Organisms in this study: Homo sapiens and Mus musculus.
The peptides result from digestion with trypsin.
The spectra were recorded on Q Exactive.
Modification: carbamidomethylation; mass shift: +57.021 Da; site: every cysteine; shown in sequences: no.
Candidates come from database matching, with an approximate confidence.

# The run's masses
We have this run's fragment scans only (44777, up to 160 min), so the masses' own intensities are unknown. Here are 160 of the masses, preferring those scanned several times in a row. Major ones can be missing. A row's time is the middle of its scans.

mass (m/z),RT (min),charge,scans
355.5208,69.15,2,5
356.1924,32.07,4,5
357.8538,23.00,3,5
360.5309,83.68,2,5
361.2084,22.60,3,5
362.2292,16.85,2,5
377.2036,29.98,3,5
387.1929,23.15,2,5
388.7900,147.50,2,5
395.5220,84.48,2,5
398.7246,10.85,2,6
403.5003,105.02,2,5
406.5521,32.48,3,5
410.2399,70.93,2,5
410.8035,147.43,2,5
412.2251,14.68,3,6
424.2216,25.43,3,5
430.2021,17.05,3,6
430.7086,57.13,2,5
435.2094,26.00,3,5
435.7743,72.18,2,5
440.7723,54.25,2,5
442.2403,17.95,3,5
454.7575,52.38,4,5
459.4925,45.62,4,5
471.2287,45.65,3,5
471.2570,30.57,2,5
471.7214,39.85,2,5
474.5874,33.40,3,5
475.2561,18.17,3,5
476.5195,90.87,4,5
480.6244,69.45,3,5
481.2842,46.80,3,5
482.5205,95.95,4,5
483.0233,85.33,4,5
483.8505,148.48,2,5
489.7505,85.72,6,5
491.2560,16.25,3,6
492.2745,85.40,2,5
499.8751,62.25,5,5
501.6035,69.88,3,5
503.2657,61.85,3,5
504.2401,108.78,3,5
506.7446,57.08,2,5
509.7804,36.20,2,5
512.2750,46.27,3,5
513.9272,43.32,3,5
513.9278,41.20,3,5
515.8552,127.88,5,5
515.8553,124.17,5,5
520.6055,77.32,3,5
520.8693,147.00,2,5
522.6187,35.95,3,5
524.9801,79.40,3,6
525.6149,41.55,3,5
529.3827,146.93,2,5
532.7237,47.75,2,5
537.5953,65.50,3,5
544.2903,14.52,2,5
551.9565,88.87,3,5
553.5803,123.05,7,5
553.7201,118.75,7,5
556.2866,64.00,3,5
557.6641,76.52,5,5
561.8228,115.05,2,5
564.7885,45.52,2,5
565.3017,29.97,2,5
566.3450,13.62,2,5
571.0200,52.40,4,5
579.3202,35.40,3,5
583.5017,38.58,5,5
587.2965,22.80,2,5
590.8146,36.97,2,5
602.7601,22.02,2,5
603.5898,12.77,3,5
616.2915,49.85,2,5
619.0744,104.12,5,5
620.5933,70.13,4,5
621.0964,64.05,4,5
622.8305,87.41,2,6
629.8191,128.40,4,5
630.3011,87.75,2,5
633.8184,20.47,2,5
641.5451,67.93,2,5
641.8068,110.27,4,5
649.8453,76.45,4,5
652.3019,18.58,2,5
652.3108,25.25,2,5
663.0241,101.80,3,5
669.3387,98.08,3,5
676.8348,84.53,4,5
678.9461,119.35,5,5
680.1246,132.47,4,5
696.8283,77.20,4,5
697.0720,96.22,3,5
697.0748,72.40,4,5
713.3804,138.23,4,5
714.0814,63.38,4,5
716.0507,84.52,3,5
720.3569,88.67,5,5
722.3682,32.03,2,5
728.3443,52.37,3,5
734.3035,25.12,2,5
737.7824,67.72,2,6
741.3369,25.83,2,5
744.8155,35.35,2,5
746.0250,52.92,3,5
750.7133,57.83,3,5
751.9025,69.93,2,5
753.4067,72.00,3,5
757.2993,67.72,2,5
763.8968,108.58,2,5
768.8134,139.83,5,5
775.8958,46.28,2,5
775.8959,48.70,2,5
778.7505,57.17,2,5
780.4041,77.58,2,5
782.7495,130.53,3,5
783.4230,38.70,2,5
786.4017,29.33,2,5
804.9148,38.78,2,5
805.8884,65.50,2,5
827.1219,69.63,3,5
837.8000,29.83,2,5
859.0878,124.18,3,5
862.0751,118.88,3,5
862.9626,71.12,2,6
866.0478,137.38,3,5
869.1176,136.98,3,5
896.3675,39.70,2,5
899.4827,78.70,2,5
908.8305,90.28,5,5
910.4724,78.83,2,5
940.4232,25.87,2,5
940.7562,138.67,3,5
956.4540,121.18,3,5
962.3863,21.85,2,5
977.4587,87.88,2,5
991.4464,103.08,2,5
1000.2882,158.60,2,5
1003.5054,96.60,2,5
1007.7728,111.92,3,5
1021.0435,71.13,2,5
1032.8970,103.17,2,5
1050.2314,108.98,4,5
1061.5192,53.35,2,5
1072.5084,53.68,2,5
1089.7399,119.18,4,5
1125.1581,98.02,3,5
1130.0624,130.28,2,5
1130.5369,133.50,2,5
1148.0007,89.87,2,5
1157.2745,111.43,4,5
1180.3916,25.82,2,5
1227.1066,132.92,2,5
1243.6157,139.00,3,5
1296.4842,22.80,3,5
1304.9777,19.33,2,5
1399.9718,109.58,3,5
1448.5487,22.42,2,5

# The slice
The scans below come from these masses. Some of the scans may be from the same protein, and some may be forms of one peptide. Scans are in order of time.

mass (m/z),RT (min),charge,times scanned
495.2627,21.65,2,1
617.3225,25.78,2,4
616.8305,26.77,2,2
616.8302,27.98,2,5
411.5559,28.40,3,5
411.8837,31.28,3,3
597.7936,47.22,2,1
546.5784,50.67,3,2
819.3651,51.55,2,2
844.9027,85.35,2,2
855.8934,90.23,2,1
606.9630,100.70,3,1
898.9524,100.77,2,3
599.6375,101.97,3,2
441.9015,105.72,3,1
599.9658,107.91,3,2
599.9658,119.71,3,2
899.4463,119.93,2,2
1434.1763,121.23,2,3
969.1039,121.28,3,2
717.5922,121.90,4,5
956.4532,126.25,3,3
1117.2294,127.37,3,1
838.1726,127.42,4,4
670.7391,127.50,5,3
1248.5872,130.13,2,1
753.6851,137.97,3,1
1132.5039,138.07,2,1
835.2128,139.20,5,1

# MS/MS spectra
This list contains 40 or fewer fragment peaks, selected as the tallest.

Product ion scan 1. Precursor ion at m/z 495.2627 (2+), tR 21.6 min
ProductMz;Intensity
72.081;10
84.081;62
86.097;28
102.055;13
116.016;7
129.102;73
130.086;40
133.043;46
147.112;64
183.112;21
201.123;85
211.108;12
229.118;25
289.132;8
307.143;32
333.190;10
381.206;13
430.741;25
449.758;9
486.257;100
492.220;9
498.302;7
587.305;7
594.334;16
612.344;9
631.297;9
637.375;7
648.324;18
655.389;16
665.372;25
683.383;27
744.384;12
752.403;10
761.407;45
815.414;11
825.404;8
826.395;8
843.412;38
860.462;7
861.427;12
Sequence: EVIRNACK - 99%
Source protein: Clustered mitochondria protein homolog (Cluh, Q5SW19, Mus musculus)
Explained peaks:
m/z 147.11: y1
m/z 307.14: y2
m/z 492.22: y4
m/z 648.32: y5
m/z 761.41: y6
m/z 381.21: y6^2
m/z 430.74: y7^2
m/z 229.12: b2
m/z 498.30: b4
m/z 612.34: b5
m/z 683.38: b6
m/z 843.41: b7
m/z 129.10: y1-18
m/z 130.09: y1-17
m/z 289.13: y2-18
m/z 631.30: y5-17
m/z 744.38: y6-17
m/z 211.11: b2-18
m/z 594.33: b5-18
m/z 665.37: b6-18
m/z 333.19: b6-18^2
m/z 825.40: b7-18
m/z 102.06: a1
m/z 201.12: a2
m/z 655.39: a6
m/z 815.41: a7
m/z 486.26: precursor-18^2
m/z 72.08: V immonium
m/z 84.08: K-17 immonium
m/z 86.10: L/I immonium
m/z 133.04: C(cam) immonium

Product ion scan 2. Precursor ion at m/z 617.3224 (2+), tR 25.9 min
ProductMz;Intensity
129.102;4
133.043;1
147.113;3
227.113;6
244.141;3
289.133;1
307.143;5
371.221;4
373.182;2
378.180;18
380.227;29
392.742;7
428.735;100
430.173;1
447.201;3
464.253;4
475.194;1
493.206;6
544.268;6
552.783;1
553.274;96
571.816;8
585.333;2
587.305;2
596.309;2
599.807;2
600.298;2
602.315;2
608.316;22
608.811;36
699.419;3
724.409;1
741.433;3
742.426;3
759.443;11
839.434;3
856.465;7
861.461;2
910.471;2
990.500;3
Compared with scan 1, this peptide measures about 244.12 Da heavier. Recurring here: scan 1's y1 and y2. Moved by the same mass: scan 1's b5 to 856.47 (b7 here).
Sequence: SREVIRN(deam)ACK - 99%
Source protein: Clustered mitochondria protein homolog (Cluh, Q5SW19, Mus musculus)
Explained peaks:
m/z 147.11: y1
m/z 307.14: y2
m/z 378.18: y3
m/z 493.21: y4
m/z 861.46: y7
m/z 990.50: y8
m/z 244.14: b2
m/z 373.18: b3
m/z 585.33: b5
m/z 741.43: b6
m/z 371.22: b6^2
m/z 856.47: b7
m/z 428.74: b7^2
m/z 464.25: b8^2
m/z 544.27: b9^2
m/z 129.10: y1-18
m/z 289.13: y2-18
m/z 475.19: y4-18
m/z 227.11: b2-17
m/z 724.41: b6-17
m/z 839.43: b7-17
m/z 910.47: b8-17
m/z 608.32: precursor-18^2
m/z 608.81: precursor-17^2
m/z 133.04: C(cam) immonium

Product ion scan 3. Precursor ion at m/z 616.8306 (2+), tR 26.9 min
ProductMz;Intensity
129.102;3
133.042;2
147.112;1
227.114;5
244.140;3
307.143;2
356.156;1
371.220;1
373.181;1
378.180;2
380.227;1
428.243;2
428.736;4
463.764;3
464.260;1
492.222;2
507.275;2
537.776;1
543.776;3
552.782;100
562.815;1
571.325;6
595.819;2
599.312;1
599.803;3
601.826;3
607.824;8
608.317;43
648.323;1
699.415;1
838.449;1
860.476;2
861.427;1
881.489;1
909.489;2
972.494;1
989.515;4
Against scan 2, the neutral mass is about 0.98 Da lighter. The peaks in common include that scan's b2, b3, b6^2, y1, y2 and y3. Moved by the same mass, divided by the ion's charge: scan 2's b7^2 to 428.24, b8^2 to 463.76, b9^2 to 543.78, y4 to 492.22, y7 to 860.48.
Sequence: SREVIRNACK - 99%
Source protein: Clustered mitochondria protein homolog (Cluh, Q5SW19, Mus musculus)
Explained peaks:
m/z 147.11: y1
m/z 307.14: y2
m/z 378.18: y3
m/z 492.22: y4
m/z 648.32: y5
m/z 860.48: y7
m/z 989.52: y8
m/z 244.14: b2
m/z 373.18: b3
m/z 371.22: b6^2
m/z 428.24: b7^2
m/z 463.76: b8^2
m/z 543.78: b9^2
m/z 129.10: y1-18
m/z 972.49: y8-17
m/z 227.11: b2-17
m/z 356.16: b3-17
m/z 838.45: b7-17
m/z 909.49: b8-17
m/z 607.82: precursor-18^2
m/z 608.32: precursor-17^2
m/z 133.04: C(cam) immonium

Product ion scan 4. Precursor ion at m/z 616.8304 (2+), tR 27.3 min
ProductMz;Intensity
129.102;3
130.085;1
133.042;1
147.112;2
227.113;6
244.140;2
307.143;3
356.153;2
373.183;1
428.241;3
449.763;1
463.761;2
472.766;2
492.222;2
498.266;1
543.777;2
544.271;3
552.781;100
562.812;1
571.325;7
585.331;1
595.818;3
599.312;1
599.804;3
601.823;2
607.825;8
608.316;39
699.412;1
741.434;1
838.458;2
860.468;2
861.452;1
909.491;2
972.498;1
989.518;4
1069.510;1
Same precursor as scan 3 and at about the same time. Shared peaks include that scan's b7^2, b8^2, b9^2, y1, y2, y4, y7 and y8.
Sequence: SREVIRNACK - 99%
Source protein: Clustered mitochondria protein homolog (Cluh, Q5SW19, Mus musculus)
Explained peaks:
m/z 147.11: y1
m/z 307.14: y2
m/z 492.22: y4
m/z 860.47: y7
m/z 989.52: y8
m/z 244.14: b2
m/z 373.18: b3
m/z 585.33: b5
m/z 741.43: b6
m/z 428.24: b7^2
m/z 463.76: b8^2
m/z 543.78: b9^2
m/z 129.10: y1-18
m/z 130.09: y1-17
m/z 972.50: y8-17
m/z 227.11: b2-17
m/z 356.15: b3-17
m/z 838.46: b7-17
m/z 909.49: b8-17
m/z 1069.51: b9-17
m/z 607.83: precursor-18^2
m/z 608.32: precursor-17^2
m/z 133.04: C(cam) immonium

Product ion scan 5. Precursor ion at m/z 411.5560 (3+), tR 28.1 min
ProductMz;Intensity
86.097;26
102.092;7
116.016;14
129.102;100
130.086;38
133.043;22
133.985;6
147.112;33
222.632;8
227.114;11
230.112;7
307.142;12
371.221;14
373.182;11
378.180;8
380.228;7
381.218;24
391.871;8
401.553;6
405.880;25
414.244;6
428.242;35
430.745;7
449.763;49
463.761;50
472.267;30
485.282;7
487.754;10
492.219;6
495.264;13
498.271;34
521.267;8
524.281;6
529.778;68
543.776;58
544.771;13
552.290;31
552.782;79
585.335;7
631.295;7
The same neutral mass as scan 4, at another charge. Recurring here: that scan's b3, b5, b7^2, b8^2, b9^2, y1, y2 and y4.
Sequence: SREVIRNACK - 99%
Source protein: Clustered mitochondria protein homolog (Cluh, Q5SW19, Mus musculus)
Explained peaks:
m/z 147.11: y1
m/z 307.14: y2
m/z 378.18: y3
m/z 492.22: y4
m/z 430.75: y7^2
m/z 495.26: y8^2
m/z 373.18: b3
m/z 585.34: b5
m/z 371.22: b6^2
m/z 428.24: b7^2
m/z 463.76: b8^2
m/z 543.78: b9^2
m/z 129.10: y1-18
m/z 130.09: y1-17
m/z 631.30: y5-17
m/z 227.11: b2-17
m/z 405.88: precursor-17^3
m/z 86.10: L/I immonium
m/z 133.04: C(cam) immonium

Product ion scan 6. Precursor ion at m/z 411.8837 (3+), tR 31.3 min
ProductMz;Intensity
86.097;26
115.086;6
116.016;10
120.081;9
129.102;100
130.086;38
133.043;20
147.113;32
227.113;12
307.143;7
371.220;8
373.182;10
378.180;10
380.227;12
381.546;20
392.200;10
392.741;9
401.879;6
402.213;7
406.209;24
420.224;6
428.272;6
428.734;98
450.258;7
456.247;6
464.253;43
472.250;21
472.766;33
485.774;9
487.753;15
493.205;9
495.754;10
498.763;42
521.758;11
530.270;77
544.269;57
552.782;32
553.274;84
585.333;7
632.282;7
Same neutral mass as scan 2, in a different charge state, but 5 min later. Shared peaks include scan 2's b6^2, b7^2, b8^2, b9^2, y1, y2, y3 and y4.
Sequence: SREVIRN(deam)ACK - 99%
Source protein: Clustered mitochondria protein homolog (Cluh, Q5SW19, Mus musculus)
Explained peaks:
m/z 147.11: y1
m/z 307.14: y2
m/z 378.18: y3
m/z 493.21: y4
m/z 495.75: y8^2
m/z 373.18: b3
m/z 472.25: b4
m/z 585.33: b5
m/z 371.22: b6^2
m/z 428.73: b7^2
m/z 464.25: b8^2
m/z 544.27: b9^2
m/z 129.10: y1-18
m/z 130.09: y1-17
m/z 632.28: y5-17
m/z 227.11: b2-17
m/z 420.22: b7-17^2
m/z 406.21: precursor-17^3
m/z 86.10: L/I immonium
m/z 133.04: C(cam) immonium

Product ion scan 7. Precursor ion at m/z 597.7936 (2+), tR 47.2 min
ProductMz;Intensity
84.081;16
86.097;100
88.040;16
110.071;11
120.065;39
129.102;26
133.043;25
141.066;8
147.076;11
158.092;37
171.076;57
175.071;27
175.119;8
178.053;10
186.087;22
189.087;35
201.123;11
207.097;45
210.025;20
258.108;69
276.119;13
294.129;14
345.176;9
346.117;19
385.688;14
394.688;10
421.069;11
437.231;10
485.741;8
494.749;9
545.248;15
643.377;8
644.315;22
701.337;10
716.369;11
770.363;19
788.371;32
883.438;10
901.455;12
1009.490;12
Sequence: NACKAVGSISST - 99%
Source protein: Clustered mitochondria protein homolog (Cluh, Q5SW19, Mus musculus)
Explained peaks:
m/z 120.07: y1
m/z 207.10: y2
m/z 294.13: y3
m/z 1009.49: y10
m/z 186.09: b2
m/z 346.12: b3
m/z 545.25: b5
m/z 644.32: b6
m/z 701.34: b7
m/z 788.37: b8
m/z 394.69: b8^2
m/z 901.46: b9
m/z 494.75: b10^2
m/z 189.09: y2-18
m/z 276.12: y3-18
m/z 770.36: b8-18
m/z 883.44: b9-18
m/z 485.74: b10-18^2
m/z 158.09: a2
m/z 147.08: internal SS-28
m/z 175.07: internal SS
m/z 201.12: internal SI
m/z 345.18: internal GSIS
m/z 84.08: K-17 immonium
m/z 86.10: L/I immonium
m/z 133.04: C(cam) immonium

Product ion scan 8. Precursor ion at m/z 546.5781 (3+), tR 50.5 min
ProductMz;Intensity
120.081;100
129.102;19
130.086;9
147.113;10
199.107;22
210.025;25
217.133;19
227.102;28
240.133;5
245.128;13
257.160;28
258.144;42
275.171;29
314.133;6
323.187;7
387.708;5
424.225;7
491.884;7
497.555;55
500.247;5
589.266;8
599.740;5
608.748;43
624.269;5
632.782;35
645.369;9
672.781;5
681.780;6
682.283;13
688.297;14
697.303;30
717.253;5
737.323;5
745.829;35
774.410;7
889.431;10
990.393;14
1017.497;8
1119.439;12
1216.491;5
Sequence: FPESCQDEVRDQK - 99%
Source protein: Clustered mitochondria protein homolog (Cluh, Q5SW19, Mus musculus)
Explained peaks:
m/z 147.11: y1
m/z 275.17: y2
m/z 645.37: y5
m/z 323.19: y5^2
m/z 774.41: y6
m/z 387.71: y6^2
m/z 889.43: y7
m/z 1017.50: y8
m/z 589.27: y9^2
m/z 632.78: y10^2
m/z 697.30: y11^2
m/z 745.83: y12^2
m/z 497.56: y12^3
m/z 245.13: b2
m/z 682.28: b11^2
m/z 129.10: y1-18
m/z 130.09: y1-17
m/z 257.16: y2-18
m/z 258.14: y2-17
m/z 500.25: y8-18^2
m/z 624.27: y10-17^2
m/z 688.30: y11-18^2
m/z 737.32: y12-17^2
m/z 217.13: a2
m/z 199.11: internal PE-28
m/z 227.10: internal PE
m/z 314.13: internal PES
m/z 717.25: internal PESCQD
m/z 120.08: F immonium

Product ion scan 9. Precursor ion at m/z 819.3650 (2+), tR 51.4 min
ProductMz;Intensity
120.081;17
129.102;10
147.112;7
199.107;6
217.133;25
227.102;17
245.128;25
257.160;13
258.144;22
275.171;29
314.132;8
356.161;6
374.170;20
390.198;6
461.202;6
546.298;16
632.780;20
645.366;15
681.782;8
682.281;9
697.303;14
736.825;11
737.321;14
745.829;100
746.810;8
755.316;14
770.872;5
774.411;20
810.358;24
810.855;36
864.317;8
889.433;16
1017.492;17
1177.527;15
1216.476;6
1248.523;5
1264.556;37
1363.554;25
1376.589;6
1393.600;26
Same neutral mass as scan 8, in a different charge state. Shared peaks include scan 8's y2, y5, y6, y7, y8, y10^2, y11^2 and y12^2.
Sequence: FPESCQDEVRDQK - 99%
Source protein: Clustered mitochondria protein homolog (Cluh, Q5SW19, Mus musculus)
Explained peaks:
m/z 147.11: y1
m/z 275.17: y2
m/z 390.20: y3
m/z 546.30: y4
m/z 645.37: y5
m/z 774.41: y6
m/z 889.43: y7
m/z 1017.49: y8
m/z 1177.53: y9
m/z 1264.56: y10
m/z 632.78: y10^2
m/z 1393.60: y11
m/z 697.30: y11^2
m/z 745.83: y12^2
m/z 245.13: b2
m/z 374.17: b3
m/z 461.20: b4
m/z 864.32: b7
m/z 1248.52: b10
m/z 1363.55: b11
m/z 682.28: b11^2
m/z 129.10: y1-18
m/z 257.16: y2-18
m/z 258.14: y2-17
m/z 736.83: y12-18^2
m/z 356.16: b3-18
m/z 217.13: a2
m/z 810.36: precursor-18^2
m/z 810.86: precursor-17^2
m/z 199.11: internal PE-28
m/z 227.10: internal PE
m/z 314.13: internal PES
m/z 120.08: F immonium
m/z 737.32: y12-18^2+i

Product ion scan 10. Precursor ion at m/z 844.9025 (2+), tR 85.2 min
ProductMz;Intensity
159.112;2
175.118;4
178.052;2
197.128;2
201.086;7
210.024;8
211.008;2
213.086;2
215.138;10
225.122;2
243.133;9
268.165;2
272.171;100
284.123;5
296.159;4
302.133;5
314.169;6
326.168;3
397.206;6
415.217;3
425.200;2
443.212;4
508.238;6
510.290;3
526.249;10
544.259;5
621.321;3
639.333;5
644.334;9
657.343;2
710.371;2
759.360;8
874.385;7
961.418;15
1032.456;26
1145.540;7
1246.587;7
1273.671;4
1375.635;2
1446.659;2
Sequence: ELAETIASDDGTVDPR - 99%
Source protein: Clustered mitochondria protein homolog (Cluh, Q5SW19, Mus musculus)
Explained peaks:
m/z 175.12: y1
m/z 272.17: y2
m/z 644.33: y6
m/z 759.36: y7
m/z 874.39: y8
m/z 961.42: y9
m/z 1032.46: y10
m/z 1145.54: y11
m/z 1246.59: y12
m/z 1375.64: y13
m/z 1446.66: y14
m/z 243.13: b2
m/z 314.17: b3
m/z 443.21: b4
m/z 544.26: b5
m/z 657.34: b6
m/z 225.12: b2-18
m/z 296.16: b3-18
m/z 425.20: b4-18
m/z 526.25: b5-18
m/z 639.33: b6-18
m/z 710.37: b7-18
m/z 215.14: a2
m/z 415.22: a4
m/z 201.09: internal AE
m/z 213.09: internal DP
m/z 284.12: internal AET-18
m/z 302.13: internal AET

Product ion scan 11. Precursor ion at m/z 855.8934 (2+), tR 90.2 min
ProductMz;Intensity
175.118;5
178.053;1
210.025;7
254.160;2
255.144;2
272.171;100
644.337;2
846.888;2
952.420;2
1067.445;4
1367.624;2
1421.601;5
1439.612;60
Sequence: ELAETIASDDGTVDPR with a sodium ion in place of a proton (+21.982 Da); the site is not settled - 40%
Source protein: Clustered mitochondria protein homolog (Cluh, Q5SW19, Mus musculus), if the peptide is right
Explained peaks:
m/z 175.12: y1
m/z 272.17: y2
m/z 644.34: y6
m/z 952.42: b9
m/z 1067.45: b10
m/z 1439.61: b14
m/z 254.16: y2-18
m/z 255.14: y2-17
m/z 1421.60: b14-18
m/z 846.89: precursor-18^2

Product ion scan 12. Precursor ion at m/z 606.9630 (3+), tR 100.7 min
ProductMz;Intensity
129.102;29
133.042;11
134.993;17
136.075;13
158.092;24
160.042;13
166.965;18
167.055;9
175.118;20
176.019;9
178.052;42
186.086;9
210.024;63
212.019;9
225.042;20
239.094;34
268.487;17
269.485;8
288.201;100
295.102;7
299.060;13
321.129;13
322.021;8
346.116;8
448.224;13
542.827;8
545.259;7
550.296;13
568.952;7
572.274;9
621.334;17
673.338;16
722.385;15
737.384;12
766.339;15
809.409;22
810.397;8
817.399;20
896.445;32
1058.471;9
Sequence: unknown

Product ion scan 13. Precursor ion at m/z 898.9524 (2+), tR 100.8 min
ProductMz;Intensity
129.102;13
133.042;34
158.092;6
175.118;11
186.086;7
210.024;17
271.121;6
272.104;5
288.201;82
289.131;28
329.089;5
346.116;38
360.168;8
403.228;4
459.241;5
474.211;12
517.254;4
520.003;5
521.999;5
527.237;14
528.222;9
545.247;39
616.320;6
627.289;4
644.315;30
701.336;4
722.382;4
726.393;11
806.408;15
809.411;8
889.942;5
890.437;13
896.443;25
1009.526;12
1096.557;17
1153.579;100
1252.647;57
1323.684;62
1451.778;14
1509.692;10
Compared with scan 7, the neutral mass is about 602.32 Da heavier. Shared peaks include scan 7's b2, b3, b5, b6 and b7. Shifted by that mass: scan 7's y1 to 722.38 (y6 here), y2 to 809.41 (y7 here), y3 to 896.44 (y8 here).
Sequence: NACKAVGSISSTAFDIR - 99%
Source protein: Clustered mitochondria protein homolog (Cluh, Q5SW19, Mus musculus)
Explained peaks:
m/z 175.12: y1
m/z 288.20: y2
m/z 403.23: y3
m/z 722.38: y6
m/z 809.41: y7
m/z 896.44: y8
m/z 1009.53: y9
m/z 1096.56: y10
m/z 1153.58: y11
m/z 1252.65: y12
m/z 1323.68: y13
m/z 1451.78: y14
m/z 726.39: y14^2
m/z 806.41: y15^2
m/z 186.09: b2
m/z 346.12: b3
m/z 474.21: b4
m/z 545.25: b5
m/z 644.32: b6
m/z 701.34: b7
m/z 1509.69: b15
m/z 329.09: b3-17
m/z 527.24: b5-18
m/z 528.22: b5-17
m/z 627.29: b6-17
m/z 158.09: a2
m/z 517.25: a5
m/z 616.32: a6
m/z 889.94: precursor-18^2
m/z 890.44: precursor-17^2
m/z 289.13: internal CK
m/z 360.17: internal ACK
m/z 133.04: C(cam) immonium

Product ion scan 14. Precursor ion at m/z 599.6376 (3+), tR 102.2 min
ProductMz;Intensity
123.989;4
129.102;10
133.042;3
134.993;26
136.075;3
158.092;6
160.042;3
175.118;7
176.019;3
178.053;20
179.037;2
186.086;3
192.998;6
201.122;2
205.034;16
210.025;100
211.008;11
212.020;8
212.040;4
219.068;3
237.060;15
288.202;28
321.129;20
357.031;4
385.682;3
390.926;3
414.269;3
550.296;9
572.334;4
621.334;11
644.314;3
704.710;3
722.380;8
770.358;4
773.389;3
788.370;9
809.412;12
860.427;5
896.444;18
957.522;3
The same neutral mass as scan 13, at another charge. Recurring here: that scan's b2, b6, y1, y2, y6, y7 and y8.
Sequence: NACKAVGSISSTAFDIR - 99%
Source protein: Clustered mitochondria protein homolog (Cluh, Q5SW19, Mus musculus)
Explained peaks:
m/z 175.12: y1
m/z 288.20: y2
m/z 550.30: y4
m/z 621.33: y5
m/z 722.38: y6
m/z 809.41: y7
m/z 896.44: y8
m/z 186.09: b2
m/z 644.31: b6
m/z 788.37: b8
m/z 770.36: b8-18
m/z 385.68: b8-18^2
m/z 158.09: a2
m/z 133.04: C(cam) immonium

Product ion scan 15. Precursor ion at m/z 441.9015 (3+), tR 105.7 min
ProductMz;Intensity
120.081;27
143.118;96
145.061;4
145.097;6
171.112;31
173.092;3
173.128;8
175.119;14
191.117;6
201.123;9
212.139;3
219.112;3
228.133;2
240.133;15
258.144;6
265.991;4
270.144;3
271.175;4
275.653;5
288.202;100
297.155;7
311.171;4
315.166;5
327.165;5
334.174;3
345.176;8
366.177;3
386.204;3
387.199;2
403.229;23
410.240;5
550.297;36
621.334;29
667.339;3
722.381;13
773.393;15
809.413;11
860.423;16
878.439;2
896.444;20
Relative to scan 13, this peptide measures about 473.21 Da lighter. The peaks in common include scan 13's y1, y2, y3, y6, y7 and y8. Shifted by that mass: that scan's b6 to 171.11 (b2 here), b7 to 228.13 (b3 here).
Sequence: AVGSISSTAFDIR - 99%
Source protein: Clustered mitochondria protein homolog (Cluh, Q5SW19, Mus musculus)
Explained peaks:
m/z 175.12: y1
m/z 288.20: y2
m/z 403.23: y3
m/z 550.30: y4
m/z 275.65: y4^2
m/z 621.33: y5
m/z 311.17: y5^2
m/z 722.38: y6
m/z 809.41: y7
m/z 896.44: y8
m/z 171.11: b2
m/z 228.13: b3
m/z 315.17: b4
m/z 271.18: y2-17
m/z 386.20: y3-17
m/z 878.44: y8-18
m/z 297.16: b4-18
m/z 410.24: b5-18
m/z 143.12: a2
m/z 145.06: internal GS
m/z 145.10: internal TA-28
m/z 173.09: internal TA
m/z 173.13: internal SI-28
m/z 191.12: internal AF-28
m/z 201.12: internal SI
m/z 219.11: internal AF
m/z 240.13: internal GSI-18
m/z 258.14: internal GSI
m/z 345.18: internal GSIS
m/z 120.08: F immonium

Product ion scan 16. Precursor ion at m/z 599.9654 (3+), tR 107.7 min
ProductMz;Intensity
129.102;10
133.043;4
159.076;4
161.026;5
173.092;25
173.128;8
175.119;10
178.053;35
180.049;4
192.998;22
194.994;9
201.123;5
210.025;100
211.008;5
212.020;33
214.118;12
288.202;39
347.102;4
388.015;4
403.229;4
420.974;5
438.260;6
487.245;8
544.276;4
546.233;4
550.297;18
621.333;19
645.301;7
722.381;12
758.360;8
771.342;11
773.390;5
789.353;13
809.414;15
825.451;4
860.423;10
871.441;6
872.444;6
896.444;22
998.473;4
Relative to scan 14, the neutral mass is about 0.98 Da heavier. Shared peaks include that scan's y1, y2, y4, y5, y6, y7 and y8. Moved by the same mass: scan 14's b6 to 645.30, b8 to 789.35.
Sequence: N(deam)ACKAVGSISSTAFDIR - 98%
Source protein: Clustered mitochondria protein homolog (Cluh, Q5SW19, Mus musculus)
Explained peaks:
m/z 175.12: y1
m/z 288.20: y2
m/z 403.23: y3
m/z 550.30: y4
m/z 621.33: y5
m/z 722.38: y6
m/z 809.41: y7
m/z 896.44: y8
m/z 347.10: b3
m/z 546.23: b5
m/z 645.30: b6
m/z 789.35: b8
m/z 771.34: b8-18
m/z 159.08: a2
m/z 133.04: C(cam) immonium

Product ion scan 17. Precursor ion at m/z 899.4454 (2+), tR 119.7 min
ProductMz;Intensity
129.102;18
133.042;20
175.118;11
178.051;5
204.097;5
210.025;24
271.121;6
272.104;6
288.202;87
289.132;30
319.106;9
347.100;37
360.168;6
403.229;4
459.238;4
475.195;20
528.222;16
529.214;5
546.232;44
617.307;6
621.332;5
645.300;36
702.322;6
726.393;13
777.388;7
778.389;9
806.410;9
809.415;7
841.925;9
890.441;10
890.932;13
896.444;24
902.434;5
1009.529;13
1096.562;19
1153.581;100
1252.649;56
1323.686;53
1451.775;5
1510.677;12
Same neutral mass as scan 16, in a different charge state, but 12 min later. The peaks in common include that scan's b5, b6, y1, y2, y3, y5, y7 and y8.
Sequence: N(deam)ACKAVGSISSTAFDIR - 99%
Source protein: Clustered mitochondria protein homolog (Cluh, Q5SW19, Mus musculus)
Explained peaks:
m/z 175.12: y1
m/z 288.20: y2
m/z 403.23: y3
m/z 621.33: y5
m/z 809.42: y7
m/z 896.44: y8
m/z 1009.53: y9
m/z 1096.56: y10
m/z 1153.58: y11
m/z 1252.65: y12
m/z 1323.69: y13
m/z 1451.78: y14
m/z 726.39: y14^2
m/z 806.41: y15^2
m/z 841.93: y16^2
m/z 347.10: b3
m/z 475.20: b4
m/z 546.23: b5
m/z 645.30: b6
m/z 702.32: b7
m/z 902.43: b9
m/z 1510.68: b15
m/z 528.22: b5-18
m/z 319.11: a3
m/z 617.31: a6
m/z 890.44: precursor-18^2
m/z 890.93: precursor-17^2
m/z 289.13: internal CK
m/z 360.17: internal ACK
m/z 459.24: internal CKAV
m/z 133.04: C(cam) immonium

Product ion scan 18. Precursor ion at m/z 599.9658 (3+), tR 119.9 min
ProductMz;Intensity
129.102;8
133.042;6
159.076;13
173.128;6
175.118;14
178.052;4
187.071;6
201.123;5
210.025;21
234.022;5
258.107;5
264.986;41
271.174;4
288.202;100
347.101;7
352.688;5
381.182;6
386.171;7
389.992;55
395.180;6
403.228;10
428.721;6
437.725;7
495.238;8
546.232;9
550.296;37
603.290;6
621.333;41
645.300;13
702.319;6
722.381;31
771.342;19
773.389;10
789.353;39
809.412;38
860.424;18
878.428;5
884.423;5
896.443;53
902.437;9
Same neutral mass as scan 17, in a different charge state and at about the same time. Shared peaks include scan 17's b7, b9, y1, y2, y3, y5, y7 and y8.
Sequence: N(deam)ACKAVGSISSTAFDIR - 98%
Source protein: Clustered mitochondria protein homolog (Cluh, Q5SW19, Mus musculus)
Explained peaks:
m/z 175.12: y1
m/z 288.20: y2
m/z 403.23: y3
m/z 550.30: y4
m/z 621.33: y5
m/z 722.38: y6
m/z 809.41: y7
m/z 896.44: y8
m/z 187.07: b2
m/z 347.10: b3
m/z 546.23: b5
m/z 645.30: b6
m/z 702.32: b7
m/z 789.35: b8
m/z 395.18: b8^2
m/z 902.44: b9
m/z 495.24: b10^2
m/z 271.17: y2-17
m/z 352.69: y6-18^2
m/z 878.43: y8-18
m/z 771.34: b8-18
m/z 386.17: b8-18^2
m/z 884.42: b9-18
m/z 159.08: a2
m/z 173.13: internal SI-28
m/z 201.12: internal SI
m/z 133.04: C(cam) immonium

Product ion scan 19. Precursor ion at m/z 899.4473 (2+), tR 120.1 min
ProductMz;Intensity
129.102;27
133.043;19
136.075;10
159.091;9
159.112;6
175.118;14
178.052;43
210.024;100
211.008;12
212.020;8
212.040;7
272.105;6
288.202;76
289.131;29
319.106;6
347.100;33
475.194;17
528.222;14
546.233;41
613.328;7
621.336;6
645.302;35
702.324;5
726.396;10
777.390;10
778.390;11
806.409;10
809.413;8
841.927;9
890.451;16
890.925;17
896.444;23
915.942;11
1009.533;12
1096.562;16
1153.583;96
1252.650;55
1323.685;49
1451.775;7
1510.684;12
Same precursor as scan 17 and at about the same time. The peaks in common include scan 17's y10, y11, y12, y13, y14, y14^2, y15^2 and y16^2.
Sequence: N(deam)ACKAVGSISSTAFDIR - 99%
Source protein: Clustered mitochondria protein homolog (Cluh, Q5SW19, Mus musculus)
Explained peaks:
m/z 175.12: y1
m/z 288.20: y2
m/z 621.34: y5
m/z 809.41: y7
m/z 896.44: y8
m/z 1009.53: y9
m/z 1096.56: y10
m/z 1153.58: y11
m/z 1252.65: y12
m/z 1323.69: y13
m/z 1451.78: y14
m/z 726.40: y14^2
m/z 806.41: y15^2
m/z 841.93: y16^2
m/z 347.10: b3
m/z 475.19: b4
m/z 546.23: b5
m/z 645.30: b6
m/z 702.32: b7
m/z 1510.68: b15
m/z 528.22: b5-18
m/z 319.11: a3
m/z 890.93: precursor-17^2
m/z 289.13: internal CK
m/z 133.04: C(cam) immonium

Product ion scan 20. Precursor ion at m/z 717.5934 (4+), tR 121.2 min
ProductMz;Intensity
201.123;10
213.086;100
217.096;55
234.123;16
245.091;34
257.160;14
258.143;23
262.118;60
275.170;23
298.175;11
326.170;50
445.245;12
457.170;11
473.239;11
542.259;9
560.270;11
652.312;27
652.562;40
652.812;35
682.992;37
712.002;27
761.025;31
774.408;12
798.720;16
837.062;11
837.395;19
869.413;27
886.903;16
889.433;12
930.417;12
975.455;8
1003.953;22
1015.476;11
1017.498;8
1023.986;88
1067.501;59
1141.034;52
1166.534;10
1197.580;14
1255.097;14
Compared with scan 9, the neutral mass is about 1229.63 Da heavier. The peaks in common include scan 9's y2, y6, y7 and y8.
Sequence: FNPDIFSPGVRFPESCQDEVRDQK - 90%
Source protein: Clustered mitochondria protein homolog (Cluh, Q5SW19, Mus musculus)
Explained peaks:
m/z 275.17: y2
m/z 774.41: y6
m/z 889.43: y7
m/z 1017.50: y8
m/z 1023.99: y17^2
m/z 682.99: y17^3
m/z 1067.50: y18^2
m/z 712.00: y18^3
m/z 1141.03: y19^2
m/z 761.03: y19^3
m/z 1197.58: y20^2
m/z 798.72: y20^3
m/z 1255.10: y21^2
m/z 837.06: y21^3
m/z 869.41: y22^3
m/z 652.31: y22^4
m/z 262.12: b2
m/z 975.46: b9
m/z 257.16: y2-18
m/z 258.14: y2-17
m/z 1015.48: y17-17^2
m/z 245.09: b2-17
m/z 457.17: b4-17
m/z 837.40: b15-17^2
m/z 234.12: a2
m/z 213.09: internal PD
m/z 326.17: internal PDI
m/z 445.25: internal IFSP
m/z 473.24: internal PDIF
m/z 560.27: internal PDIFS
m/z 652.56: y22^4+i
m/z 652.81: y22^4+2i

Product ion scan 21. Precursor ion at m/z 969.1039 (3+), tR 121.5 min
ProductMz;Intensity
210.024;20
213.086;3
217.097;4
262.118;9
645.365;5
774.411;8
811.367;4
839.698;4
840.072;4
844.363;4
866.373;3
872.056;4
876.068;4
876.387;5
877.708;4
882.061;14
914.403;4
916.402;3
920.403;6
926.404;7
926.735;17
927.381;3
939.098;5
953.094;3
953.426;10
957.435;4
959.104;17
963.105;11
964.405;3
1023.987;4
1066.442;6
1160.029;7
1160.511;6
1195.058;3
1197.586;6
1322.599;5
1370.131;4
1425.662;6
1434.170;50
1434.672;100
Sequence: FNPDIFSPGVRFPESCQDEVRDQK, carrying a potassium ion in place of a proton (+37.956 Da) at an undetermined site - 40%
Source protein: Clustered mitochondria protein homolog (Cluh, Q5SW19, Mus musculus), if the peptide is right
Explained peaks:
m/z 645.37: y5
m/z 774.41: y6
m/z 927.38: y7
m/z 916.40: y14^2
m/z 1160.03: y19^2
m/z 1322.60: y22^2
m/z 882.06: y22^3
m/z 262.12: b2
m/z 1066.44: b18^2
m/z 957.44: b9-18
m/z 963.11: precursor-18^3

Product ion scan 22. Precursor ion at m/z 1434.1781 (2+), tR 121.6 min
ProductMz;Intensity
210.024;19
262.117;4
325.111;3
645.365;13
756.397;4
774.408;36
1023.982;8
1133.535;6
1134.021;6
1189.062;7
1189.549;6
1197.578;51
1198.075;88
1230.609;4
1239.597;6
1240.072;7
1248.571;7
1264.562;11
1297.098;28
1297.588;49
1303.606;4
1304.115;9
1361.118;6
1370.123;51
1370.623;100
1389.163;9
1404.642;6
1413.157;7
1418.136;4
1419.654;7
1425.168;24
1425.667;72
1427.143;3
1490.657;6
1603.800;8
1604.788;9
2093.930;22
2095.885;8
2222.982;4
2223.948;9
Same neutral mass as scan 20, at another charge and at about the same time. The peaks in common include that scan's b2, y6, y17^2 and y20^2.
Sequence: FNPDIFSPGVRFPESCQDEVRDQK - 90%
Source protein: Clustered mitochondria protein homolog (Cluh, Q5SW19, Mus musculus)
Explained peaks:
m/z 645.37: y5
m/z 774.41: y6
m/z 1264.56: y10
m/z 1490.66: y12
m/z 1023.98: y17^2
m/z 1197.58: y20^2
m/z 1303.61: y22^2
m/z 262.12: b2
m/z 1230.61: b11
m/z 1603.80: b14
m/z 2093.93: b18
m/z 2222.98: b19
m/z 1239.60: b21^2
m/z 1297.10: b22^2
m/z 1361.12: b23^2
m/z 756.40: y6-18
m/z 1189.06: y20-17^2
m/z 1425.17: precursor-18^2
m/z 1425.67: precursor-17^2
m/z 1198.08: y20^2+i
m/z 1304.12: y22^2+i

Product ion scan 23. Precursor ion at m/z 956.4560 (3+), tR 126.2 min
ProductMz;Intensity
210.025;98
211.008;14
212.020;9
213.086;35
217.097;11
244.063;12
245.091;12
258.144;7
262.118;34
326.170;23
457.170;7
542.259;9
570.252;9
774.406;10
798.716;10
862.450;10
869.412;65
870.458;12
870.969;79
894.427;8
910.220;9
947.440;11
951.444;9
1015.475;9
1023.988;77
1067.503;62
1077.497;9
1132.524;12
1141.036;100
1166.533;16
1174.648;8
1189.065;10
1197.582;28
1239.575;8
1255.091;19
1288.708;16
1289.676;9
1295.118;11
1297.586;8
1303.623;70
Same neutral mass as scan 20, in a different charge state, but 5 min later. The peaks in common include scan 20's b2, y6, y17^2, y18^2, y19^2, y20^2, y21^2 and y22^3.
Sequence: FNPDIFSPGVRFPESCQDEVRDQK - 90%
Source protein: Clustered mitochondria protein homolog (Cluh, Q5SW19, Mus musculus)
Explained peaks:
m/z 774.41: y6
m/z 1023.99: y17^2
m/z 1067.50: y18^2
m/z 1141.04: y19^2
m/z 1197.58: y20^2
m/z 1255.09: y21^2
m/z 1303.62: y22^2
m/z 869.41: y22^3
m/z 262.12: b2
m/z 1239.58: b21^2
m/z 258.14: y2-17
m/z 1015.48: y17-17^2
m/z 1132.52: y19-17^2
m/z 1189.07: y20-17^2
m/z 1295.12: y22-17^2
m/z 245.09: b2-17
m/z 457.17: b4-17
m/z 570.25: b5-17
m/z 213.09: internal PD
m/z 326.17: internal PDI

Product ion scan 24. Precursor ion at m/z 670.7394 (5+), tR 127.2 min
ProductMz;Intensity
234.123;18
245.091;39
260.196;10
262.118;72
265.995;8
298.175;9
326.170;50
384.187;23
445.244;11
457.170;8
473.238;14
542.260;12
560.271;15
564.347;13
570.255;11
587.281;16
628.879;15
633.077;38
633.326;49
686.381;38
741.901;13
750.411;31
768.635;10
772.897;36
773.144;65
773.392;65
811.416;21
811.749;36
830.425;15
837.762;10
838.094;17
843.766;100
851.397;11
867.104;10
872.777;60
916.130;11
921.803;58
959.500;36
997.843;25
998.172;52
Relative to scan 20, this peptide measures about 482.32 Da heavier. Recurring here: that scan's b2. Moved by the same mass, divided by the ion's charge: scan 20's y17^3 to 843.77 (y21^3 here), y18^3 to 872.78 (y22^3 here), y19^3 to 921.80 (y23^3 here), y20^3 to 959.50 (y24^3 here), y21^3 to 997.84 (y25^3 here).
Sequence: FNPDIFSPGVRFPESCQDEVRDQKQLLK - 90%
Source protein: Clustered mitochondria protein homolog (Cluh, Q5SW19, Mus musculus)
Explained peaks:
m/z 260.20: y2
m/z 564.35: y9^2
m/z 686.38: y11^2
m/z 750.41: y12^2
m/z 830.43: y13^2
m/z 811.42: y20^3
m/z 843.77: y21^3
m/z 872.78: y22^3
m/z 921.80: y23^3
m/z 959.50: y24^3
m/z 997.84: y25^3
m/z 262.12: b2
m/z 587.28: b5
m/z 741.90: y12-17^2
m/z 245.09: b2-17
m/z 457.17: b4-17
m/z 570.26: b5-17
m/z 234.12: a2
m/z 326.17: internal PDI
m/z 445.24: internal IFSP
m/z 473.24: internal PDIF
m/z 560.27: internal PDIFS
m/z 811.75: y20^3+i
m/z 998.17: y25^3+i

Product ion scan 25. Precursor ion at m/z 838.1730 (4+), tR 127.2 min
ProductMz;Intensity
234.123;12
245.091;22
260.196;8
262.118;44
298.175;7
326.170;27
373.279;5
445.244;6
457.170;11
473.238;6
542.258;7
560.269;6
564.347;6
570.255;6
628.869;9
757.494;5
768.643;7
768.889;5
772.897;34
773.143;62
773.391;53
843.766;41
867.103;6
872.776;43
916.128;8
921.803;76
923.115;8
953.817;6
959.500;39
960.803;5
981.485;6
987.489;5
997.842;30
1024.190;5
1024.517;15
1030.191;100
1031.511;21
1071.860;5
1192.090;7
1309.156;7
The same neutral mass as scan 24, in a different charge state and at about the same time. The peaks in common include scan 24's b2, y2, y9^2, y21^3, y22^3, y23^3, y24^3 and y25^3.
Sequence: FNPDIFSPGVRFPESCQDEVRDQKQLLK - 90%
Source protein: Clustered mitochondria protein homolog (Cluh, Q5SW19, Mus musculus)
Explained peaks:
m/z 260.20: y2
m/z 373.28: y3
m/z 757.49: y6
m/z 564.35: y9^2
m/z 628.87: y10^2
m/z 843.77: y21^3
m/z 872.78: y22^3
m/z 921.80: y23^3
m/z 959.50: y24^3
m/z 997.84: y25^3
m/z 1030.19: y26^3
m/z 772.90: y26^4
m/z 262.12: b2
m/z 245.09: b2-17
m/z 457.17: b4-17
m/z 570.26: b5-17
m/z 234.12: a2
m/z 326.17: internal PDI
m/z 445.24: internal IFSP
m/z 473.24: internal PDIF
m/z 560.27: internal PDIFS
m/z 773.14: y26^4+i
m/z 773.39: y26^4+2i

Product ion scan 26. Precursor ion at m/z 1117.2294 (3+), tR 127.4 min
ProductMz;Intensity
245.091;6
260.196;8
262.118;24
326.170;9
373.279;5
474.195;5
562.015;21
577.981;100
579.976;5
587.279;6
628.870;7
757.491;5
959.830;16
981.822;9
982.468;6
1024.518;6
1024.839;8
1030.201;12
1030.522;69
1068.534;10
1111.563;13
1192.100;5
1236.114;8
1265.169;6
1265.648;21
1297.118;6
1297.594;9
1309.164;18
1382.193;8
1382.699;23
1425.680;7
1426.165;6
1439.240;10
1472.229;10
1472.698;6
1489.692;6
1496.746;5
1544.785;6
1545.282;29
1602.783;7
The same neutral mass as scan 25, at another charge and at about the same time. Recurring here: that scan's b2, y2, y3, y6 and y10^2.
Sequence: FNPDIFSPGVRFPESCQDEVRDQKQLLK - 90%
Source protein: Clustered mitochondria protein homolog (Cluh, Q5SW19, Mus musculus)
Explained peaks:
m/z 260.20: y2
m/z 373.28: y3
m/z 757.49: y6
m/z 628.87: y10^2
m/z 1382.19: y23^2
m/z 1544.79: y26^2
m/z 262.12: b2
m/z 474.20: b4
m/z 587.28: b5
m/z 245.09: b2-17
m/z 1111.56: precursor-17^3
m/z 1382.70: y23^2+i

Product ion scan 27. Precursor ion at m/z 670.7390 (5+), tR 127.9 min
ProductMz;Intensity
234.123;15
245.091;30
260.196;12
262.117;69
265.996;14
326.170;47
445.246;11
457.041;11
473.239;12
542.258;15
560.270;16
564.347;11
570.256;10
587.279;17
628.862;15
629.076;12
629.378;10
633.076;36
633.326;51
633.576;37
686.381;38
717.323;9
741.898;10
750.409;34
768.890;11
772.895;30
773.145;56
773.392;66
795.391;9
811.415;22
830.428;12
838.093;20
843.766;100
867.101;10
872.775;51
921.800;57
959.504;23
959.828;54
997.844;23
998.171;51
Same precursor as scan 24. The peaks in common include that scan's y12^2, y13^2, y20^3, y21^3, y22^3, y23^3, y24^3 and y25^3.
Sequence: FNPDIFSPGVRFPESCQDEVRDQKQLLK - 90%
Source protein: Clustered mitochondria protein homolog (Cluh, Q5SW19, Mus musculus)
Explained peaks:
m/z 260.20: y2
m/z 564.35: y9^2
m/z 628.86: y10^2
m/z 686.38: y11^2
m/z 750.41: y12^2
m/z 830.43: y13^2
m/z 811.42: y20^3
m/z 843.77: y21^3
m/z 872.78: y22^3
m/z 921.80: y23^3
m/z 959.50: y24^3
m/z 997.84: y25^3
m/z 262.12: b2
m/z 587.28: b5
m/z 741.90: y12-17^2
m/z 245.09: b2-17
m/z 570.26: b5-17
m/z 717.32: b6-17
m/z 234.12: a2
m/z 326.17: internal PDI
m/z 445.25: internal IFSP
m/z 473.24: internal PDIF
m/z 560.27: internal PDIFS
m/z 998.17: y25^3+i

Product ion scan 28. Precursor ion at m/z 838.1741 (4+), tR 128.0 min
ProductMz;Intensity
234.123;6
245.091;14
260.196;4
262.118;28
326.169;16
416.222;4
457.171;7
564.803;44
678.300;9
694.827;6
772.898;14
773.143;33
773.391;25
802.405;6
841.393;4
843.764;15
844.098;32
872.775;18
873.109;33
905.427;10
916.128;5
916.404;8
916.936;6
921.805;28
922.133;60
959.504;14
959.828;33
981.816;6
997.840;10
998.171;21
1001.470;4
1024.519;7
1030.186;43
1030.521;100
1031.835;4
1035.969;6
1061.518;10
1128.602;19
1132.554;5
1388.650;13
The same precursor as scan 25. Recurring here: that scan's b2, y2, y21^3, y22^3, y23^3, y25^3 and y26^3.
Sequence: FNPDIFSPGVRFPESCQDEVRDQKQLLK - 90%
Source protein: Clustered mitochondria protein homolog (Cluh, Q5SW19, Mus musculus)
Explained peaks:
m/z 260.20: y2
m/z 843.76: y21^3
m/z 872.78: y22^3
m/z 921.81: y23^3
m/z 997.84: y25^3
m/z 1030.19: y26^3
m/z 262.12: b2
m/z 802.41: b14^2
m/z 245.09: b2-17
m/z 457.17: b4-17
m/z 234.12: a2
m/z 326.17: internal PDI
m/z 844.10: y21^3+i
m/z 873.11: y22^3+i
m/z 922.13: y23^3+i
m/z 998.17: y25^3+i
m/z 1030.52: y26^3+i

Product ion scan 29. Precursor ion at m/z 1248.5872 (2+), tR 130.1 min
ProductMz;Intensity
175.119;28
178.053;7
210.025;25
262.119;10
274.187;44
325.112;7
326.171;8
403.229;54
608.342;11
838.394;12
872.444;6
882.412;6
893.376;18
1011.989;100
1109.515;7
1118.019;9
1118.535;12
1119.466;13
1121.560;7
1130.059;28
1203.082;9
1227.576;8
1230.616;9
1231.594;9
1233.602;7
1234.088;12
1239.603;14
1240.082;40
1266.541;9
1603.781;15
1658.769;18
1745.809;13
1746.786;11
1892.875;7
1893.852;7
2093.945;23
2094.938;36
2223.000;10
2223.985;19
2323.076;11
Relative to scan 22, the neutral mass is about 371.18 Da lighter. The peaks in common include scan 22's b2, b11, b14, b18 and b19. Moved by the same mass, divided by the ion's charge: that scan's y5 to 274.19 (y2 here), y6 to 403.23 (y3 here), y10 to 893.38 (y7 here), y12 to 1119.47 (y9 here), y17^2 to 838.39 (y14^2 here).
Sequence: FNPDIFSPGVRFPESCQDEVR - 90%
Source protein: Clustered mitochondria protein homolog (Cluh, Q5SW19, Mus musculus)
Explained peaks:
m/z 175.12: y1
m/z 274.19: y2
m/z 403.23: y3
m/z 893.38: y7
m/z 1119.47: y9
m/z 1266.54: y10
m/z 838.39: y14^2
m/z 1011.99: y17^2
m/z 1118.02: y19^2
m/z 262.12: b2
m/z 1230.62: b11
m/z 1603.78: b14
m/z 2093.95: b18
m/z 2223.00: b19
m/z 1658.77: y14-17
m/z 1745.81: y15-17
m/z 1892.88: y16-17
m/z 1109.52: y19-17^2
m/z 1240.08: precursor-17^2
m/z 326.17: internal PDI
m/z 2094.94: b18+i
m/z 2223.99: b19+i

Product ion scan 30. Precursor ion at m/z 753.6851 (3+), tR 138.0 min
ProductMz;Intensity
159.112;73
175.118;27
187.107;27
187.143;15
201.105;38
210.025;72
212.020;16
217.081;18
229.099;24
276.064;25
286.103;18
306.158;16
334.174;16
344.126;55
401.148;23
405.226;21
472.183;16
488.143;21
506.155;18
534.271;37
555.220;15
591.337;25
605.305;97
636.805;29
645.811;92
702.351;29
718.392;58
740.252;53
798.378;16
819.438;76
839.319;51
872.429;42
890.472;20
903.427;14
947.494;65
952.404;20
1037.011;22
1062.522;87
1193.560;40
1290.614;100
Sequence: DCTEYAVLPM(ox)DGATLAEVMR as its M+1 isotope - 85%; or DCTEYAVLP(ox)MDGATLAEVMR as its M+1 isotope - 5%
The site of the modification is ambiguous.
Source protein: Clustered mitochondria protein homolog (Cluh, Q5SW19, Mus musculus)
Explained peaks (first sequence):
m/z 175.12: y1
m/z 306.16: y2
m/z 405.23: y3
m/z 534.27: y4
m/z 605.31: y5
m/z 718.39: y6
m/z 819.44: y7
m/z 890.47: y8
m/z 947.49: y9
m/z 1062.52: y10
m/z 276.06: b2
m/z 506.16: b4
m/z 740.25: b6
m/z 839.32: b7
m/z 952.40: b8
m/z 488.14: b4-18
m/z 334.17: internal YAV

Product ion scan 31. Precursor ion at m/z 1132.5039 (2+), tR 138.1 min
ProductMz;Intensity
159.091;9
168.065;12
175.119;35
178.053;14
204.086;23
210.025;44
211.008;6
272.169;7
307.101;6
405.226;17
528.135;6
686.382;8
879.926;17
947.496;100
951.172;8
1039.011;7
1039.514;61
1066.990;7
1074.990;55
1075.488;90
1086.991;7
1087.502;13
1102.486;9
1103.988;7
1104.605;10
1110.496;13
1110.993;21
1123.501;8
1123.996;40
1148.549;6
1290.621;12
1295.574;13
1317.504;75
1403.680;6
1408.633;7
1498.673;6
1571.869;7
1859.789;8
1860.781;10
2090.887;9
Sequence: unidentified

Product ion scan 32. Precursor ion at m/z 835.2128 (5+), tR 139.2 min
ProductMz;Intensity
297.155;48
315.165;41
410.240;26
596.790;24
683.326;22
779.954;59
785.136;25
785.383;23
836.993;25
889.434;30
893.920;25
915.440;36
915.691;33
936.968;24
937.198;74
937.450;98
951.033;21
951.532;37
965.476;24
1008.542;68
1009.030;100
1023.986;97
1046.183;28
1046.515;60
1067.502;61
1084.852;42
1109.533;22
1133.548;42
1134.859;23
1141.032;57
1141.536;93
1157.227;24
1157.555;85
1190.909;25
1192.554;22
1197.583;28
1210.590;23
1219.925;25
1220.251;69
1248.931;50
Against scan 23, this peptide measures about 1304.68 Da heavier. Recurring here: scan 23's y17^2, y18^2, y19^2 and y20^2.
Sequence: AVGSISSTAFDIRFNPDIFSPGVRFPESCQDEVRDQK - 90%
Source protein: Clustered mitochondria protein homolog (Cluh, Q5SW19, Mus musculus)
Explained peaks:
m/z 889.43: y7
m/z 297.16: y7^3
m/z 1023.99: y17^2
m/z 1067.50: y18^2
m/z 1141.03: y19^2
m/z 1197.58: y20^2
m/z 1046.18: y26^3
m/z 1157.23: y29^3
m/z 1190.91: y30^3
m/z 1219.93: y31^3
m/z 1248.93: y32^3
m/z 315.17: b4
m/z 1133.55: b31^3
m/z 410.24: b5-18
m/z 1046.52: y26^3+i
m/z 1141.54: y19^2+i
m/z 1157.56: y29^3+i
m/z 1220.25: y31^3+i

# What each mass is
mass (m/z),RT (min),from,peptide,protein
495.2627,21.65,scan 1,EVIRNACK,Cluh
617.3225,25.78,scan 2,SREVIRN(deam)ACK,Cluh
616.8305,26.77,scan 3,SREVIRNACK,Cluh
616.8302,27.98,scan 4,SREVIRNACK,Cluh
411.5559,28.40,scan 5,SREVIRNACK,Cluh
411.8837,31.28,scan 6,SREVIRN(deam)ACK,Cluh
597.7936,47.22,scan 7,NACKAVGSISST,Cluh
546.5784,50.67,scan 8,FPESCQDEVRDQK,Cluh
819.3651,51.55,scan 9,FPESCQDEVRDQK,Cluh
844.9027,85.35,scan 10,ELAETIASDDGTVDPR,Cluh
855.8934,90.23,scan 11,"ELAETIASDDGTVDPR and a sodium ion in place of a proton (+21.982 Da), position not fixed by the fragments (only a guess)","Cluh, if the peptide is right"
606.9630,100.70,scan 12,not assigned,-
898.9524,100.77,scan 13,NACKAVGSISSTAFDIR,Cluh
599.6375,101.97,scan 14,NACKAVGSISSTAFDIR,Cluh
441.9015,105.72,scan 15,AVGSISSTAFDIR,Cluh
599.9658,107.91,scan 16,N(deam)ACKAVGSISSTAFDIR,Cluh
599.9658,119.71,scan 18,N(deam)ACKAVGSISSTAFDIR,Cluh
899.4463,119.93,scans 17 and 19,N(deam)ACKAVGSISSTAFDIR,Cluh
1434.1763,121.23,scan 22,FNPDIFSPGVRFPESCQDEVRDQK,Cluh
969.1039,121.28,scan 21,FNPDIFSPGVRFPESCQDEVRDQK with a potassium ion in place of a proton (+37.956 Da); the site is not settled (only a guess),"Cluh, if the peptide is right"
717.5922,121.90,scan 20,FNPDIFSPGVRFPESCQDEVRDQK,Cluh
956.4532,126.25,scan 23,FNPDIFSPGVRFPESCQDEVRDQK,Cluh
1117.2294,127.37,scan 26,FNPDIFSPGVRFPESCQDEVRDQKQLLK,Cluh
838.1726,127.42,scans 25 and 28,FNPDIFSPGVRFPESCQDEVRDQKQLLK,Cluh
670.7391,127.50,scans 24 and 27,FNPDIFSPGVRFPESCQDEVRDQKQLLK,Cluh
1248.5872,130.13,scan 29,FNPDIFSPGVRFPESCQDEVR,Cluh
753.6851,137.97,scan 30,DCTEYAVLPM(ox)DGATLAEVMR as its M+1 isotope (site uncertain),Cluh
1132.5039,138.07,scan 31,not assigned,-
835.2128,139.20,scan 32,AVGSISSTAFDIRFNPDIFSPGVRFPESCQDEVRDQK,Cluh

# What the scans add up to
- Scans 1, 2, 3, 4, 5, 6, 7, 8, 9, 10, 13, 14, 15, 16, 17, 18, 19, 20, 22, 23, 24, 25, 26, 27, 28, 29, 30 and 32: 12 peptides of Clustered mitochondria protein homolog (Cluh, Q5SW19, Mus musculus). These scans cover residues 680-746 and 763-782 of its 1315 residues. Scans 11 and 21 may belong here too.